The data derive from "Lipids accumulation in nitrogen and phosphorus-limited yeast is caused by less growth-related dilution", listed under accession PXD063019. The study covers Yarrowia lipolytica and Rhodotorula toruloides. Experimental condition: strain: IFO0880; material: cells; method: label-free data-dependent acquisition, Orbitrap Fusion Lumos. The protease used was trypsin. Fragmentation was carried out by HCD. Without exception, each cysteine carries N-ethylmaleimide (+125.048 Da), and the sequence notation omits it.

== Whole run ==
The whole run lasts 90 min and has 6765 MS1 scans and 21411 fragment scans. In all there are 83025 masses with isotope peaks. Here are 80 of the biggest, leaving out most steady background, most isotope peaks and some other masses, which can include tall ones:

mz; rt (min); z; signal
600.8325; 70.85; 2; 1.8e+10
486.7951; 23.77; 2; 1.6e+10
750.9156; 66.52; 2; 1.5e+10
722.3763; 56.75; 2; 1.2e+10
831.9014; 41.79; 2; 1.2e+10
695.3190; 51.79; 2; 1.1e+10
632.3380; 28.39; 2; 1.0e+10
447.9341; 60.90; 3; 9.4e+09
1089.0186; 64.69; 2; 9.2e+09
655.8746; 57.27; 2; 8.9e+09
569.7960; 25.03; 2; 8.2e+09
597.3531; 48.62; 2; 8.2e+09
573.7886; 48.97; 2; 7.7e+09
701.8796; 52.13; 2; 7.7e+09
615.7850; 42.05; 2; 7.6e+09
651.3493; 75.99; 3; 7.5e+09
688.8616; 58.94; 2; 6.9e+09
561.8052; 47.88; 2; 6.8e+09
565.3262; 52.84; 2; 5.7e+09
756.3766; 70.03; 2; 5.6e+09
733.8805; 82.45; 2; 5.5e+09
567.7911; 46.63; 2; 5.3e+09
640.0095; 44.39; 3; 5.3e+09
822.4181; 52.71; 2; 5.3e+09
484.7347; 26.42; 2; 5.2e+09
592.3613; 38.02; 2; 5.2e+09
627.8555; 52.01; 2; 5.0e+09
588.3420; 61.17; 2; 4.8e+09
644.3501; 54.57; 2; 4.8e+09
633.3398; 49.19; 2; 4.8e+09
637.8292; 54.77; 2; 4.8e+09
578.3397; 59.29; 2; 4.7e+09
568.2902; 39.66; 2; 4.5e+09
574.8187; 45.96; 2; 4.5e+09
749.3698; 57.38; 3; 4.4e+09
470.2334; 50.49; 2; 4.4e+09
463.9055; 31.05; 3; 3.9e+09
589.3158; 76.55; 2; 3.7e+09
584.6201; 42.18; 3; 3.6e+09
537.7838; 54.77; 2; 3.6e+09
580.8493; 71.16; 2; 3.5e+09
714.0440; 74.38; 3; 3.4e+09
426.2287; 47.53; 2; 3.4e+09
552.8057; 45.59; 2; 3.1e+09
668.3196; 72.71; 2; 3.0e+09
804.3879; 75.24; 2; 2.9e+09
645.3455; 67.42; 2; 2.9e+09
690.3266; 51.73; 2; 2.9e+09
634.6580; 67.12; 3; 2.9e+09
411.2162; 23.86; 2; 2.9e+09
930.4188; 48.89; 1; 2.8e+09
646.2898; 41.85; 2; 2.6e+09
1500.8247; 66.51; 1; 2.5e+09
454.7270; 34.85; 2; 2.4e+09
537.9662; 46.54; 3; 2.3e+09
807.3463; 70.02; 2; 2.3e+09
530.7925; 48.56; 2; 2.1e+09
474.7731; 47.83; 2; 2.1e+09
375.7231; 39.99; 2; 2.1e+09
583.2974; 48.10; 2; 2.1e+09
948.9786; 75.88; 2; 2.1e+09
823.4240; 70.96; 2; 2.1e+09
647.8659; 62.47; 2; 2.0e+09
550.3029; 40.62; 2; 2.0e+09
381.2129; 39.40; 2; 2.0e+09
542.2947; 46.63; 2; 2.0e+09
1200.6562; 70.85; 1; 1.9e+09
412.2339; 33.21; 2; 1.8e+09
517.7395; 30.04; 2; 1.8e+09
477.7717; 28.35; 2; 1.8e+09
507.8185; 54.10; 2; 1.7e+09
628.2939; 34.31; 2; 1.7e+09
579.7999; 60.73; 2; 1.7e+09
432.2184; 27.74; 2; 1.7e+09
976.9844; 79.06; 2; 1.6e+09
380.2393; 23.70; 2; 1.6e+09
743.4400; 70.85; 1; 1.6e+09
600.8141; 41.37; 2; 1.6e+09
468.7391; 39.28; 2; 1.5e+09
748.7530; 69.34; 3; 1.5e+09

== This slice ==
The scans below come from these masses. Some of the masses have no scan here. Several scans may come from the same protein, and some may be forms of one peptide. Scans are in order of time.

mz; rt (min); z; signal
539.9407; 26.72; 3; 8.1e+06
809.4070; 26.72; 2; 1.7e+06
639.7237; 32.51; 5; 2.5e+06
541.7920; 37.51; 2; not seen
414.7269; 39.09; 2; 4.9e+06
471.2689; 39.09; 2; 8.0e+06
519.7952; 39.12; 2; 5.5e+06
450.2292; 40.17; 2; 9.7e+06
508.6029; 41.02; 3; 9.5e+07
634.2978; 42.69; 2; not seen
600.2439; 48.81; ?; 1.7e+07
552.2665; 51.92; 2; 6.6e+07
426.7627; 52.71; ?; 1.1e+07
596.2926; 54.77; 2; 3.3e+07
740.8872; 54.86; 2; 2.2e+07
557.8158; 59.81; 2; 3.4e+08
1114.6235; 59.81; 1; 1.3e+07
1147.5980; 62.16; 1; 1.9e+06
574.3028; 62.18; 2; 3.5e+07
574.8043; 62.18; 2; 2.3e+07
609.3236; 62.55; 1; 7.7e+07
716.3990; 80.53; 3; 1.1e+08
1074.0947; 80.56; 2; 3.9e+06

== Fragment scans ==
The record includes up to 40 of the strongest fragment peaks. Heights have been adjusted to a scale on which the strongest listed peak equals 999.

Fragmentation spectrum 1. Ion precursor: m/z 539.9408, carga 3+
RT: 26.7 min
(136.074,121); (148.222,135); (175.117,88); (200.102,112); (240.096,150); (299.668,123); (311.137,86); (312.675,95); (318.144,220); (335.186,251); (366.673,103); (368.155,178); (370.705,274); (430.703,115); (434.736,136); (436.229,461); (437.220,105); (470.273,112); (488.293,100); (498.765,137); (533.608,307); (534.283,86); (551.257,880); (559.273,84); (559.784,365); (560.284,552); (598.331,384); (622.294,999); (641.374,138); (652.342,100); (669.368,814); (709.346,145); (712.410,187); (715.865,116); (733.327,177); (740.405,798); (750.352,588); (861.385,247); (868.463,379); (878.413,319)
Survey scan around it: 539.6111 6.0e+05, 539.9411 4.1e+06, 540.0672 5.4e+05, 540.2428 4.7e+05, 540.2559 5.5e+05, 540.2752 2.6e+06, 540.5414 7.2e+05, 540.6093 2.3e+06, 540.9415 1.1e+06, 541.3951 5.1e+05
Proposed peptides:
1. AREIQAAQQAN[+0.9840]GGFR, 0.98
Assigned peaks:
(136.074,121) = none; (148.222,135) = none; (175.117,88) = y1; (200.102,112) = int QA; (240.096,150) = none; (299.668,123) = b5++; (311.137,86) = none; (312.675,95) = none; (318.144,220) = none; (335.186,251) = b6++; (366.673,103) = none; (368.155,178) = none; (370.705,274) = b7++; (430.703,115) = none; (434.736,136) = b8++; (436.229,461) = y4; (437.220,105) = none; (470.273,112) = b4; (488.293,100) = none; (498.765,137) = b9++; (533.608,307) = none; (534.283,86) = b10++; (551.257,880) = y5; (559.273,84) = none; (559.784,365) = none; (560.284,552) = none; (598.331,384) = b5; (622.294,999) = y6; (641.374,138) = a6; (652.342,100) = b6-NH3; (669.368,814) = b6; (709.346,145) = none; (712.410,187) = a7; (715.865,116) = none; (733.327,177) = y7-NH3; (740.405,798) = b7; (750.352,588) = y7; (861.385,247) = y8-NH3; (868.463,379) = b8; (878.413,319) = y8

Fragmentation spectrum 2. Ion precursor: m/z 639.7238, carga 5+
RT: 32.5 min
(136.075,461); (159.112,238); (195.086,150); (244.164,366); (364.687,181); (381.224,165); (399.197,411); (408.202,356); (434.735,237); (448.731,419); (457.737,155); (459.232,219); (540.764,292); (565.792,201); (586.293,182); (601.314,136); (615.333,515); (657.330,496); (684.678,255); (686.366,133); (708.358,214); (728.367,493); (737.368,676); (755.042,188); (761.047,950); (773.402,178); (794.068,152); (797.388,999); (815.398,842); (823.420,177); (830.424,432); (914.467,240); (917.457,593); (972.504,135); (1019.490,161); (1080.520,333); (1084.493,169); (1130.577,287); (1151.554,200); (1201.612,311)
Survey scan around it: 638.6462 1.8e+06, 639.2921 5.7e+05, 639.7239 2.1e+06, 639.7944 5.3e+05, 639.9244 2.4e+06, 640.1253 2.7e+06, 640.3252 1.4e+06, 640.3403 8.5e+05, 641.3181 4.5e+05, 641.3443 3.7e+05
Proposed peptides:
1. SSRPASAASVASATTARPSSSLAYSGSAPHHPK, 0.99
Assigned peaks:
(136.075,461) = immonium Y; (159.112,238) = none; (195.086,150) = none; (244.164,366) = y2; (364.687,181) = b8++; (381.224,165) = y3; (399.197,411) = b9-H2O++; (408.202,356) = b9++; (434.735,237) = none; (448.731,419) = b10-H2O++; (457.737,155) = b10++; (459.232,219) = y9++; (540.764,292) = y10++; (565.792,201) = none; (586.293,182) = b6; (601.314,136) = none; (615.333,515) = y5; (657.330,496) = b7; (684.678,255) = y20+++; (686.366,133) = y6; (708.358,214) = y21+++; (728.367,493) = b8; (737.368,676) = y22+++; (755.042,188) = none; (761.047,950) = y23+++; (773.402,178) = y7; (794.068,152) = y24+++; (797.388,999) = b9-H2O; (815.398,842) = b9; (823.420,177) = none; (830.424,432) = y8; (914.467,240) = b10; (917.457,593) = y9; (972.504,135) = none; (1019.490,161) = none; (1080.520,333) = y10; (1084.493,169) = none; (1130.577,287) = b24-H2O++; (1151.554,200) = y11; (1201.612,311) = none

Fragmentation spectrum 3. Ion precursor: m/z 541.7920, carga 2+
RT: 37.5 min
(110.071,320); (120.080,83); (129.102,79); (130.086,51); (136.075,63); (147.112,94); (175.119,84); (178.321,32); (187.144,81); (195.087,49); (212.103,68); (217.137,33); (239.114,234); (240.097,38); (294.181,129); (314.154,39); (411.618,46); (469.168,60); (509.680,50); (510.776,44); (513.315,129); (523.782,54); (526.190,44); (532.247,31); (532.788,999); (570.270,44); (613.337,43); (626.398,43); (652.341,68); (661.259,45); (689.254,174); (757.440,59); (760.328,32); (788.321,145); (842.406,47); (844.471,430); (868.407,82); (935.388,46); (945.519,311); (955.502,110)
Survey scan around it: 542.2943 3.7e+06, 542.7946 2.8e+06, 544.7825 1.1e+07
Proposed peptides:
1. HTSMIPLQR, 0.99
Assigned peaks:
(110.071,320) = immonium H; (120.080,83) = none; (129.102,79) = none; (130.086,51) = none; (136.075,63) = none; (147.112,94) = none; (175.119,84) = y1; (178.321,32) = none; (187.144,81) = none; (195.087,49) = none; (212.103,68) = none; (217.137,33) = none; (239.114,234) = b2; (240.097,38) = none; (294.181,129) = none; (314.154,39) = none; (411.618,46) = none; (469.168,60) = none; (509.680,50) = none; (510.776,44) = none; (513.315,129) = y4; (523.782,54) = none; (526.190,44) = none; (532.247,31) = none; (532.788,999) = precursor-H2O++; (570.270,44) = b5; (613.337,43) = none; (626.398,43) = y5; (652.341,68) = none; (661.259,45) = none; (689.254,174) = none; (757.440,59) = y6; (760.328,32) = none; (788.321,145) = none; (842.406,47) = none; (844.471,430) = y7; (868.407,82) = none; (935.388,46) = none; (945.519,311) = y8; (955.502,110) = none

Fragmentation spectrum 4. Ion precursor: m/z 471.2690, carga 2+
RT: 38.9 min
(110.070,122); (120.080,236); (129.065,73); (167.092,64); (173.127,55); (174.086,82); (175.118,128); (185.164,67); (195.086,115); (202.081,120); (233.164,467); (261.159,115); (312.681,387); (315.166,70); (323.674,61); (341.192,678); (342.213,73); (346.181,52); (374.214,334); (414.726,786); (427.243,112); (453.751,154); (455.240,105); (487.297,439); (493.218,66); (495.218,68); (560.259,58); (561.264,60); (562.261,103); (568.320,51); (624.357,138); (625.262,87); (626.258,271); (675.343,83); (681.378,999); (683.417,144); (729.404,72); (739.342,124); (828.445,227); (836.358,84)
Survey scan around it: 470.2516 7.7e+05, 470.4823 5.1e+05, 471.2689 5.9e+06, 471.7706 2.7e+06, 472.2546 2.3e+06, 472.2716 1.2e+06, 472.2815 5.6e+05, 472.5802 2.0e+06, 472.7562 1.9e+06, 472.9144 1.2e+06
Proposed peptides:
1. LFGHLAQR, 0.99
Assigned peaks:
(110.070,122) = immonium H; (120.080,236) = immonium F; (129.065,73) = none; (167.092,64) = int GH-CO; (173.127,55) = none; (174.086,82) = none; (175.118,128) = y1; (185.164,67) = none; (195.086,115) = int GH; (202.081,120) = none; (233.164,467) = a2; (261.159,115) = b2; (312.681,387) = y5++; (315.166,70) = none; (323.674,61) = none; (341.192,678) = y6++; (342.213,73) = none; (346.181,52) = none; (374.214,334) = y3; (414.726,786) = y7++; (427.243,112) = a4; (453.751,154) = none; (455.240,105) = b4; (487.297,439) = y4; (493.218,66) = none; (495.218,68) = none; (560.259,58) = none; (561.264,60) = none; (562.261,103) = none; (568.320,51) = b5; (624.357,138) = y5; (625.262,87) = none; (626.258,271) = none; (675.343,83) = none; (681.378,999) = y6; (683.417,144) = none; (729.404,72) = none; (739.342,124) = none; (828.445,227) = y7; (836.358,84) = none

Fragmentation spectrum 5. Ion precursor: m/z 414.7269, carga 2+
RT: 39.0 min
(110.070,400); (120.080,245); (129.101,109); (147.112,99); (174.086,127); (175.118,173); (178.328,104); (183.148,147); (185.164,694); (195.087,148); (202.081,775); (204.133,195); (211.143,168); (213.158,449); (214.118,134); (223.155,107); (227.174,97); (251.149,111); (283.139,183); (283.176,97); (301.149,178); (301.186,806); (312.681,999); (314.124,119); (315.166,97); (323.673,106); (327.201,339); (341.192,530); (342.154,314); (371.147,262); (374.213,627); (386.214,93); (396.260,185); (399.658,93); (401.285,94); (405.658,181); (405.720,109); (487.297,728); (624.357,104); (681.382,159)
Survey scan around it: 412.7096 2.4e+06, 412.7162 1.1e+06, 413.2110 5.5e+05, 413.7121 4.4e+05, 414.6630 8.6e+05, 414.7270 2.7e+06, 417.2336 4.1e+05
Compared with scan 4, the neutral mass is about 113.08 Da lighter. The two peak together, so the shorter may have broken off the longer in the ion source. Recurring here: scan 4's y1, y3, y4, y5, y5++, y6 and y6++. Shifted by that mass: that scan's b4 to 342.154 (b3 here).
Proposed peptides:
1. FGHLAQR, 0.98
Assigned peaks:
(110.070,400) = immonium H; (120.080,245) = immonium F; (129.101,109) = none; (147.112,99) = none; (174.086,127) = none; (175.118,173) = y1; (178.328,104) = none; (183.148,147) = none; (185.164,694) = none; (195.087,148) = int GH; (202.081,775) = none; (204.133,195) = none; (211.143,168) = none; (213.158,449) = none; (214.118,134) = none; (223.155,107) = int HL-CO; (227.174,97) = none; (251.149,111) = int HL; (283.139,183) = none; (283.176,97) = none; (301.149,178) = none; (301.186,806) = none; (312.681,999) = y5++; (314.124,119) = none; (315.166,97) = none; (323.673,106) = none; (327.201,339) = none; (341.192,530) = y6++; (342.154,314) = b3; (371.147,262) = none; (374.213,627) = y3; (386.214,93) = none; (396.260,185) = none; (399.658,93) = none; (401.285,94) = none; (405.658,181) = none; (405.720,109) = precursor-H2O++; (487.297,728) = y4; (624.357,104) = y5; (681.382,159) = y6

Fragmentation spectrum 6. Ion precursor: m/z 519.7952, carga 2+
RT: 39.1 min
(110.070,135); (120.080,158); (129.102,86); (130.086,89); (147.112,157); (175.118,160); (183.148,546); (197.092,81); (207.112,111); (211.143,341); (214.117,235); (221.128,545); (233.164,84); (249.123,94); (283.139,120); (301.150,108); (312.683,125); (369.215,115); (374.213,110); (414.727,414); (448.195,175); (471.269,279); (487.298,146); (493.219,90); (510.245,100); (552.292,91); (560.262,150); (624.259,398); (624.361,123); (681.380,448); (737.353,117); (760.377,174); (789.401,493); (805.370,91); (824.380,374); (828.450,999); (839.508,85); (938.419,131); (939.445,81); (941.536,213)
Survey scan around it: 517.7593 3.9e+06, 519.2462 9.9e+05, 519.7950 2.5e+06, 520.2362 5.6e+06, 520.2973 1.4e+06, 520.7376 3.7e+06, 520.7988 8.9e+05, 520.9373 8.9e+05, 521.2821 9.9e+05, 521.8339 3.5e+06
Compared with scan 4, this peptide measures about 97.05 Da heavier. The two peak together, so the shorter may have broken off the longer in the ion source. Recurring here: scan 4's y1, y3, y4, y5, y5++, y6, y7 and y7++. Shifted by that mass: scan 4's b4 to 552.292 (b5 here).
Proposed peptides:
1. PLFGHLAQR, 0.99
Assigned peaks:
(110.070,135) = immonium H; (120.080,158) = immonium F; (129.102,86) = none; (130.086,89) = none; (147.112,157) = none; (175.118,160) = y1; (183.148,546) = a2; (197.092,81) = none; (207.112,111) = none; (211.143,341) = b2; (214.117,235) = none; (221.128,545) = none; (233.164,84) = none; (249.123,94) = none; (283.139,120) = none; (301.150,108) = none; (312.683,125) = y5++; (369.215,115) = none; (374.213,110) = y3; (414.727,414) = y7++; (448.195,175) = none; (471.269,279) = y8++; (487.298,146) = y4; (493.219,90) = none; (510.245,100) = none; (552.292,91) = b5; (560.262,150) = none; (624.259,398) = none; (624.361,123) = y5; (681.380,448) = y6; (737.353,117) = none; (760.377,174) = none; (789.401,493) = none; (805.370,91) = none; (824.380,374) = none; (828.450,999) = y7; (839.508,85) = none; (938.419,131) = none; (939.445,81) = none; (941.536,213) = y8

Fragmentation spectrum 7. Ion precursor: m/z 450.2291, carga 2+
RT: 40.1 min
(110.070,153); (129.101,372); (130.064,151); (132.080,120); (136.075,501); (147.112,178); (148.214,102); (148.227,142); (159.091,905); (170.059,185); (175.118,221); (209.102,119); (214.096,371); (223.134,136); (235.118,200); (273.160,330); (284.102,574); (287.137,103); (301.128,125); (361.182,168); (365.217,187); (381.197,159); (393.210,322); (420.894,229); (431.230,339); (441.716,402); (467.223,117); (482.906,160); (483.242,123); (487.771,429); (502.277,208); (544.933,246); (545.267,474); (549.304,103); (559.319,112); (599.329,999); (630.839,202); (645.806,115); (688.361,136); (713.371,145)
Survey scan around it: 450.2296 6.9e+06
Proposed peptides:
1. WNPHAFK, 0.99
Assigned peaks:
(110.070,153) = immonium H; (129.101,372) = y1-H2O; (130.064,151) = none; (132.080,120) = none; (136.075,501) = none; (147.112,178) = y1; (148.214,102) = none; (148.227,142) = none; (159.091,905) = immonium W; (170.059,185) = none; (175.118,221) = none; (209.102,119) = none; (214.096,371) = none; (223.134,136) = none; (235.118,200) = none; (273.160,330) = none; (284.102,574) = b2-NH3; (287.137,103) = none; (301.128,125) = b2; (361.182,168) = none; (365.217,187) = y3; (381.197,159) = none; (393.210,322) = none; (420.894,229) = none; (431.230,339) = none; (441.716,402) = precursor-NH3++; (467.223,117) = none; (482.906,160) = none; (483.242,123) = none; (487.771,429) = none; (502.277,208) = y4; (544.933,246) = none; (545.267,474) = none; (549.304,103) = none; (559.319,112) = none; (599.329,999) = y5; (630.839,202) = none; (645.806,115) = none; (688.361,136) = none; (713.371,145) = y6

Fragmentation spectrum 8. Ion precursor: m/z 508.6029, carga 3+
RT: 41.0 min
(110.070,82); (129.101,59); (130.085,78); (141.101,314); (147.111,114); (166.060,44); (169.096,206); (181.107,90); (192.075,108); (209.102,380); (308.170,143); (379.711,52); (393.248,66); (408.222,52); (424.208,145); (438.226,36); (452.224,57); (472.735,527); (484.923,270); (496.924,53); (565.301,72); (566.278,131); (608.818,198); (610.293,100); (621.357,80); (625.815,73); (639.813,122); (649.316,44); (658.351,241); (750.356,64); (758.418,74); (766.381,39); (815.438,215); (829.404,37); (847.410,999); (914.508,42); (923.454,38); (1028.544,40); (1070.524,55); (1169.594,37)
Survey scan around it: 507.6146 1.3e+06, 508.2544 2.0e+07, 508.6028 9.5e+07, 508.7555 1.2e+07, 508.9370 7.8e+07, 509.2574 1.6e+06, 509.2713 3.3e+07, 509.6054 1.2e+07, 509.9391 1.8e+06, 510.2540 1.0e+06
Proposed peptides:
1. AHVSTNVGHIDFVK, 0.99
Assigned peaks:
(110.070,82) = immonium H; (129.101,59) = y1-H2O; (130.085,78) = y1-NH3; (141.101,314) = none; (147.111,114) = y1; (166.060,44) = none; (169.096,206) = none; (181.107,90) = a2; (192.075,108) = none; (209.102,380) = b2; (308.170,143) = b3; (379.711,52) = y6++; (393.248,66) = y3; (408.222,52) = y7++; (424.208,145) = none; (438.226,36) = none; (452.224,57) = b9++; (472.735,527) = none; (484.923,270) = y13+++; (496.924,53) = none; (565.301,72) = y10++; (566.278,131) = b11++; (608.818,198) = y11++; (610.293,100) = b6; (621.357,80) = y5; (625.815,73) = none; (639.813,122) = b12++; (649.316,44) = none; (658.351,241) = y12++; (750.356,64) = none; (758.418,74) = y6; (766.381,39) = b8; (815.438,215) = y7; (829.404,37) = none; (847.410,999) = none; (914.508,42) = y8; (923.454,38) = none; (1028.544,40) = y9; (1070.524,55) = none; (1169.594,37) = none

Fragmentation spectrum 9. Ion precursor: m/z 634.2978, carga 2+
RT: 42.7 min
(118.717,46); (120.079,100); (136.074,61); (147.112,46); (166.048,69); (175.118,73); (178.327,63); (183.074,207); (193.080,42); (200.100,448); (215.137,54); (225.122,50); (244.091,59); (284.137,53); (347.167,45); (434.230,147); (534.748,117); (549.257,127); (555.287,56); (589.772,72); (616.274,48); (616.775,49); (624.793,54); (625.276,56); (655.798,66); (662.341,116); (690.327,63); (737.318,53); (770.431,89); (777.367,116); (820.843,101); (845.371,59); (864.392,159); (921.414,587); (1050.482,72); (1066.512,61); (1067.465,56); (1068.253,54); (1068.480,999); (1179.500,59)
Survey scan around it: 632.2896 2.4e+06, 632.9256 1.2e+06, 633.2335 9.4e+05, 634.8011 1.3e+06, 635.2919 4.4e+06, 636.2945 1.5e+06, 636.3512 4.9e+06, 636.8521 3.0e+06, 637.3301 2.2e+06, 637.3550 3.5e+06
Proposed peptides: no peptide assigned

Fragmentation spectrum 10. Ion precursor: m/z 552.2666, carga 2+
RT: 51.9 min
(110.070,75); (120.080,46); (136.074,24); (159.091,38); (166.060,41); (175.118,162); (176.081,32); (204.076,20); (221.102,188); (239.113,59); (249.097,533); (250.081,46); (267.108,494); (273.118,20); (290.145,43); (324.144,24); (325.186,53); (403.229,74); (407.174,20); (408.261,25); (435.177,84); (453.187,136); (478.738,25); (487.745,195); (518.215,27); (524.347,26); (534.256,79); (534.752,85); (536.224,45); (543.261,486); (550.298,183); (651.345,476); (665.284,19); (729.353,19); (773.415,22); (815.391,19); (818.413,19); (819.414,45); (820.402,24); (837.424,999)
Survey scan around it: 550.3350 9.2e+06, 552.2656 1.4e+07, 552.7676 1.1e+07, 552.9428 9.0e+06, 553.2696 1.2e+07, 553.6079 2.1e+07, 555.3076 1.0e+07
Proposed peptides:
1. EHWTFLDR, 0.99
Assigned peaks:
(110.070,75) = immonium H; (120.080,46) = immonium F; (136.074,24) = none; (159.091,38) = immonium W; (166.060,41) = none; (175.118,162) = y1; (176.081,32) = none; (204.076,20) = none; (221.102,188) = none; (239.113,59) = a2; (249.097,533) = b2-H2O; (250.081,46) = none; (267.108,494) = b2; (273.118,20) = y2-NH3; (290.145,43) = y2; (324.144,24) = int HW; (325.186,53) = none; (403.229,74) = y3; (407.174,20) = none; (408.261,25) = none; (435.177,84) = b3-H2O; (453.187,136) = b3; (478.738,25) = y7-H2O++; (487.745,195) = y7++; (518.215,27) = none; (524.347,26) = none; (534.256,79) = none; (534.752,85) = none; (536.224,45) = b4-H2O; (543.261,486) = precursor-H2O++; (550.298,183) = y4; (651.345,476) = y5; (665.284,19) = none; (729.353,19) = none; (773.415,22) = none; (815.391,19) = none; (818.413,19) = none; (819.414,45) = y6-H2O; (820.402,24) = y6-NH3; (837.424,999) = y6

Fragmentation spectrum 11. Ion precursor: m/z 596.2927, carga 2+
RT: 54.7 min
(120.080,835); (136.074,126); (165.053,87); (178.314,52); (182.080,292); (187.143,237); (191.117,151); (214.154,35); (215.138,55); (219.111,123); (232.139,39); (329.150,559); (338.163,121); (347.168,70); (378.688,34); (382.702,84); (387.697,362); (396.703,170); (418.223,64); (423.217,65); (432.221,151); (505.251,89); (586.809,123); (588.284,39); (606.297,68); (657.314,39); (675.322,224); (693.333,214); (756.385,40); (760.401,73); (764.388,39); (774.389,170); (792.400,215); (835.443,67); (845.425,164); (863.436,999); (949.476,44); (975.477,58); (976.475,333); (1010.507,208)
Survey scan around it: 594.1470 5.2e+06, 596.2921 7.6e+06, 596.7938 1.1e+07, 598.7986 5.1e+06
Proposed peptides:
1. GHGGPVTSVAFY, 0.99
Assigned peaks:
(120.080,835) = immonium F; (136.074,126) = immonium Y; (165.053,87) = none; (178.314,52) = none; (182.080,292) = y1; (187.143,237) = none; (191.117,151) = int AF-CO; (214.154,35) = none; (215.138,55) = none; (219.111,123) = int AF; (232.139,39) = none; (329.150,559) = y2; (338.163,121) = b8-H2O++; (347.168,70) = b8++; (378.688,34) = none; (382.702,84) = none; (387.697,362) = b9-H2O++; (396.703,170) = b9++; (418.223,64) = none; (423.217,65) = b10-H2O++; (432.221,151) = b10++; (505.251,89) = b6; (586.809,123) = none; (588.284,39) = b7-H2O; (606.297,68) = b7; (657.314,39) = none; (675.322,224) = b8-H2O; (693.333,214) = b8; (756.385,40) = none; (760.401,73) = none; (764.388,39) = none; (774.389,170) = b9-H2O; (792.400,215) = b9; (835.443,67) = a10; (845.425,164) = b10-H2O; (863.436,999) = b10; (949.476,44) = none; (975.477,58) = none; (976.475,333) = none; (1010.507,208) = b11

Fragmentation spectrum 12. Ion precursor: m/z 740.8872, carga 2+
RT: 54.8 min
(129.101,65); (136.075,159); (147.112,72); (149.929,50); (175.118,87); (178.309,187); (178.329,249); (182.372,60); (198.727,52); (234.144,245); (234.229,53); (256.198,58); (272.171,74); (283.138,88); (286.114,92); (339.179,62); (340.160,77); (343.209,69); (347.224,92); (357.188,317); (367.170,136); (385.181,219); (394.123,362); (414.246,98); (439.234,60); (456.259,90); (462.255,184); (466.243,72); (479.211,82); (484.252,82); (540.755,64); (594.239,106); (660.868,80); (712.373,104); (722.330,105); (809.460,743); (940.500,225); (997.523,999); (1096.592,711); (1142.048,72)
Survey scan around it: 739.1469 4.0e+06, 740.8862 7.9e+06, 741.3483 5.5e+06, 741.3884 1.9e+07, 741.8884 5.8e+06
Proposed peptides:
1. GGGGGVVGMPNAIAAPR, 0.99
Assigned peaks:
(129.101,65) = none; (136.075,159) = none; (147.112,72) = none; (149.929,50) = none; (175.118,87) = y1; (178.309,187) = none; (178.329,249) = none; (182.372,60) = none; (198.727,52) = none; (234.144,245) = none; (234.229,53) = none; (256.198,58) = none; (272.171,74) = y2; (283.138,88) = int PNA; (286.114,92) = b5; (339.179,62) = none; (340.160,77) = none; (343.209,69) = y3; (347.224,92) = none; (357.188,317) = a6; (367.170,136) = b6-H2O; (385.181,219) = b6; (394.123,362) = none; (414.246,98) = y4; (439.234,60) = none; (456.259,90) = none; (462.255,184) = none; (466.243,72) = b7-H2O; (479.211,82) = none; (484.252,82) = b7; (540.755,64) = none; (594.239,106) = none; (660.868,80) = none; (712.373,104) = y16++; (722.330,105) = none; (809.460,743) = y8; (940.500,225) = y9; (997.523,999) = y10; (1096.592,711) = y11; (1142.048,72) = none

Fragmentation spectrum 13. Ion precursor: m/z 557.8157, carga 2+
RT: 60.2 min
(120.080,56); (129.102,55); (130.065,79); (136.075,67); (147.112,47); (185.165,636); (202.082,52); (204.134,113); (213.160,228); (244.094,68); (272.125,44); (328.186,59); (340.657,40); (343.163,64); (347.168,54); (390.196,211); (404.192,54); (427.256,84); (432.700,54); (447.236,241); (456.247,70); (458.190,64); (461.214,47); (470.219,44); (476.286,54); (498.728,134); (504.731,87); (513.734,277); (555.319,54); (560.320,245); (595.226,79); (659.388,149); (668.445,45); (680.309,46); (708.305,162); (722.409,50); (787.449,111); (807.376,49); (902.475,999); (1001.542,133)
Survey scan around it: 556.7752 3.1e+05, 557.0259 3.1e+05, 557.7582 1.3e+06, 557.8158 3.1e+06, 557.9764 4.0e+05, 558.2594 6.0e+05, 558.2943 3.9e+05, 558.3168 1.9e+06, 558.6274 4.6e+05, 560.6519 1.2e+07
Proposed peptides:
1. LVDQVIGWGK, 0.99
Assigned peaks:
(120.080,56) = none; (129.102,55) = y1-H2O; (130.065,79) = none; (136.075,67) = none; (147.112,47) = y1; (185.165,636) = a2; (202.082,52) = none; (204.134,113) = y2; (213.160,228) = b2; (244.094,68) = int DQ; (272.125,44) = none; (328.186,59) = b3; (340.657,40) = none; (343.163,64) = int VDQ; (347.168,54) = none; (390.196,211) = none; (404.192,54) = none; (427.256,84) = none; (432.700,54) = none; (447.236,241) = y4; (456.247,70) = b4; (458.190,64) = none; (461.214,47) = none; (470.219,44) = none; (476.286,54) = none; (498.728,134) = none; (504.731,87) = none; (513.734,277) = none; (555.319,54) = b5; (560.320,245) = y5; (595.226,79) = none; (659.388,149) = y6; (668.445,45) = none; (680.309,46) = none; (708.305,162) = none; (722.409,50) = none; (787.449,111) = y7; (807.376,49) = none; (902.475,999) = y8; (1001.542,133) = y9

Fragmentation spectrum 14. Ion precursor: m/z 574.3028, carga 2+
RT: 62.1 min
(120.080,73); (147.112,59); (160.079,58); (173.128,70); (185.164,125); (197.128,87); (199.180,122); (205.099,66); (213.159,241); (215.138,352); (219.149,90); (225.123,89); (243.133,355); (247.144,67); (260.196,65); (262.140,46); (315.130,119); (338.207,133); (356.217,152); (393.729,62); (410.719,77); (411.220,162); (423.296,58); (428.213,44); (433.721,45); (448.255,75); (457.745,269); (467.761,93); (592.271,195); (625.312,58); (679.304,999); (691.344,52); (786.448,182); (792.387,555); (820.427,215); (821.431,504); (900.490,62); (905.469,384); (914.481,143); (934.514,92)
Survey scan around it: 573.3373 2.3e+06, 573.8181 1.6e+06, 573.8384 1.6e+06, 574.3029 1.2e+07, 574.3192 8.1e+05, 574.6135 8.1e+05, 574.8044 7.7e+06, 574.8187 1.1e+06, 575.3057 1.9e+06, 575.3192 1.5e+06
Proposed peptides:
1. ELLISGSWDK, 0.99
Assigned peaks:
(120.080,73) = none; (147.112,59) = y1; (160.079,58) = none; (173.128,70) = none; (185.164,125) = none; (197.128,87) = none; (199.180,122) = none; (205.099,66) = none; (213.159,241) = none; (215.138,352) = a2; (219.149,90) = none; (225.123,89) = b2-H2O; (243.133,355) = b2; (247.144,67) = none; (260.196,65) = none; (262.140,46) = y2; (315.130,119) = none; (338.207,133) = b3-H2O; (356.217,152) = b3; (393.729,62) = none; (410.719,77) = none; (411.220,162) = none; (423.296,58) = none; (428.213,44) = none; (433.721,45) = none; (448.255,75) = none; (457.745,269) = none; (467.761,93) = none; (592.271,195) = y5; (625.312,58) = none; (679.304,999) = y6; (691.344,52) = none; (786.448,182) = none; (792.387,555) = y7; (820.427,215) = none; (821.431,504) = none; (900.490,62) = none; (905.469,384) = y8; (914.481,143) = none; (934.514,92) = none

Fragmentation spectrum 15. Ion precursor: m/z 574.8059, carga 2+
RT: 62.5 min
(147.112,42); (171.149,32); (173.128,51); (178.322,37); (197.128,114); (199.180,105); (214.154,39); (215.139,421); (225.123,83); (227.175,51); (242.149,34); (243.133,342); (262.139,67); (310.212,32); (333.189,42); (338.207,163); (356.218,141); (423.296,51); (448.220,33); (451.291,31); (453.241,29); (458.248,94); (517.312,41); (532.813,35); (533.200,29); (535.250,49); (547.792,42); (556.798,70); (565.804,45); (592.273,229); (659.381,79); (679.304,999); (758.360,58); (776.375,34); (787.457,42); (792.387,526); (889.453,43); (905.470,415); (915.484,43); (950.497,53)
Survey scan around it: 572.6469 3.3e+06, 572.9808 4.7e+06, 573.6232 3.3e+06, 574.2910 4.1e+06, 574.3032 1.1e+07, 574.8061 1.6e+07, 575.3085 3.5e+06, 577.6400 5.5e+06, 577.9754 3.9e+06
Proposed peptides:
1. ELLISGSWDK picked at isotope +1, 0.99
Assigned peaks:
(147.112,42) = y1; (171.149,32) = none; (173.128,51) = none; (178.322,37) = none; (197.128,114) = none; (199.180,105) = int LL-CO; (214.154,39) = none; (215.139,421) = a2; (225.123,83) = b2-H2O; (227.175,51) = int LL; (242.149,34) = none; (243.133,342) = b2; (262.139,67) = y2; (310.212,32) = none; (333.189,42) = none; (338.207,163) = b3-H2O; (356.218,141) = b3; (423.296,51) = none; (448.220,33) = y3; (451.291,31) = b4-H2O; (453.241,29) = y8++; (458.248,94) = none; (517.312,41) = none; (532.813,35) = none; (533.200,29) = none; (535.250,49) = y4; (547.792,42) = none; (556.798,70) = none; (565.804,45) = none; (592.273,229) = y5; (659.381,79) = none; (679.304,999) = y6; (758.360,58) = none; (776.375,34) = none; (787.457,42) = none; (792.387,526) = y7; (889.453,43) = none; (905.470,415) = y8; (915.484,43) = none; (950.497,53) = none

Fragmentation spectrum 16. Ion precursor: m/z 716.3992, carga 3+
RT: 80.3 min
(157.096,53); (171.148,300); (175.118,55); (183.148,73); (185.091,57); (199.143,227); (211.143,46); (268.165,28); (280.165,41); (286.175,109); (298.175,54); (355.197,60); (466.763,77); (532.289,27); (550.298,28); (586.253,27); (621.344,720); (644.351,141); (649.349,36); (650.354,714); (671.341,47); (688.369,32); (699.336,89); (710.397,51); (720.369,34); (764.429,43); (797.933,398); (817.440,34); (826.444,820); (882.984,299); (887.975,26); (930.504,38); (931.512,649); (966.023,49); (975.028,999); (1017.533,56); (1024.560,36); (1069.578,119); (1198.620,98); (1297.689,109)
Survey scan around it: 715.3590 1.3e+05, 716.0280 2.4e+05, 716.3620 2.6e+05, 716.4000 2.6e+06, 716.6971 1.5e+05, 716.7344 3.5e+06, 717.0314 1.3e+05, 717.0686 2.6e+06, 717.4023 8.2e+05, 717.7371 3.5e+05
Proposed peptides:
1. VVSPLGPTVVEHPATLFLDR, 0.99
Assigned peaks:
(157.096,53) = int SP-CO; (171.148,300) = a2; (175.118,55) = y1; (183.148,73) = int PL-CO; (185.091,57) = int SP; (199.143,227) = b2; (211.143,46) = int PL; (268.165,28) = b3-H2O; (280.165,41) = int SPL-H2O; (286.175,109) = b3; (298.175,54) = int SPL; (355.197,60) = int SPLG; (466.763,77) = y8++; (532.289,27) = y4-H2O; (550.298,28) = y4; (586.253,27) = none; (621.344,720) = y17+++; (644.351,141) = none; (649.349,36) = y11++; (650.354,714) = y18+++; (671.341,47) = none; (688.369,32) = none; (699.336,89) = none; (710.397,51) = precursor-H2O+++; (720.369,34) = none; (764.429,43) = y6; (797.933,398) = y14++; (817.440,34) = y15-H2O++; (826.444,820) = y15++; (882.984,299) = y16++; (887.975,26) = none; (930.504,38) = none; (931.512,649) = y17++; (966.023,49) = y18-H2O++; (975.028,999) = y18++; (1017.533,56) = none; (1024.560,36) = y19++; (1069.578,119) = y9; (1198.620,98) = y10; (1297.689,109) = y11

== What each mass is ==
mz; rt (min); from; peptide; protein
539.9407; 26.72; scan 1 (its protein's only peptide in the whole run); AREIQAAQQAN[+0.9840]GGFR; TBP-associated factor 12 (A0A0K3CNB7) (rests on one peptide)
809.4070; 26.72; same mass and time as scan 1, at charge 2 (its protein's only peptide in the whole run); AREIQAAQQAN[+0.9840]GGFR; TBP-associated factor 12 (A0A0K3CNB7) (rests on one peptide)
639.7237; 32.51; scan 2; SSRPASAASVASATTARPSSSLAYSGSAPHHPK; FGENESH: predicted gene_10.68 protein (A0A0K3CLR0)
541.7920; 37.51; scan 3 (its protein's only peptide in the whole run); HTSMIPLQR; 2,4-dienoyl-CoA reductase [(3E)-enoyl-CoA-producing] (A0A0K3CFX8) (rests on one peptide)
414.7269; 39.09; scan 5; FGHLAQR; RNA recognition motif-type RNA-binding protein (A0A2T0AAF8)
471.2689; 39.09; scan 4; LFGHLAQR; RNA recognition motif-type RNA-binding protein (A0A2T0AAF8)
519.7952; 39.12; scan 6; PLFGHLAQR; RNA recognition motif-type RNA-binding protein (A0A2T0AAF8)
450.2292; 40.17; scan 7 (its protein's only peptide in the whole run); WNPHAFK; Spindle pole body protein (A0A2T0ABF9) (rests on one peptide)
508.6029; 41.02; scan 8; AHVSTNVGHIDFVK; WD40-repeat-containing domain protein (A0A2T0A4U2)
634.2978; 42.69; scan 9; unknown; -
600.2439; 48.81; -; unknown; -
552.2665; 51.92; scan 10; EHWTFLDR; FGENESH: predicted gene_10.68 protein (A0A0K3CLR0)
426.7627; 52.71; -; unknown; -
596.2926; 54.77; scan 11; GHGGPVTSVAFY; WD40-repeat-containing domain protein (A0A2T0A4U2)
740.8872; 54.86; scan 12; GGGGGVVGMPNAIAAPR; FGENESH: predicted gene_10.68 protein (A0A0K3CLR0)
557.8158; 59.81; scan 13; LVDQVIGWGK; RNA recognition motif-type RNA-binding protein (A0A2T0AAF8)
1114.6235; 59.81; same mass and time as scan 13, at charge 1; LVDQVIGWGK; RNA recognition motif-type RNA-binding protein (A0A2T0AAF8)
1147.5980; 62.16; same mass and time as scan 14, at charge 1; ELLISGSWDK; WD40-repeat-containing domain protein (A0A2T0A4U2)
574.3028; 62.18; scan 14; ELLISGSWDK; WD40-repeat-containing domain protein (A0A2T0A4U2)
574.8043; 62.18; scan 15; ELLISGSWDK picked at isotope +1; WD40-repeat-containing domain protein (A0A2T0A4U2)
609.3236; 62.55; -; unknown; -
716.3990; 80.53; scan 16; VVSPLGPTVVEHPATLFLDR; RNA recognition motif-type RNA-binding protein (A0A2T0AAF8)
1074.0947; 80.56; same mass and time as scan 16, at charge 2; VVSPLGPTVVEHPATLFLDR; RNA recognition motif-type RNA-binding protein (A0A2T0AAF8)

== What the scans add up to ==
- Scans 2, 10 and 12: 3 peptides of FGENESH: predicted gene_10.68 protein (FGENESH: predicted gene_10.68, A0A0K3CLR0). These scans cover residues 7-39, 910-917 and 1369-1385 of its 1880 residues.
- Scans 4, 5, 6, 13 and 16: 5 peptides of RNA recognition motif-type RNA-binding protein (AAT19DRAFT_14009, A0A2T0AAF8). These scans cover residues 47-56, 79-87 and 227-246 of its 366 residues.
- Scans 8, 11, 14 and 15: 3 peptides of WD40-repeat-containing domain protein (AAT19DRAFT_15766, A0A2T0A4U2). These scans cover residues 83-94, 103-112 and 123-136 of its 487 residues.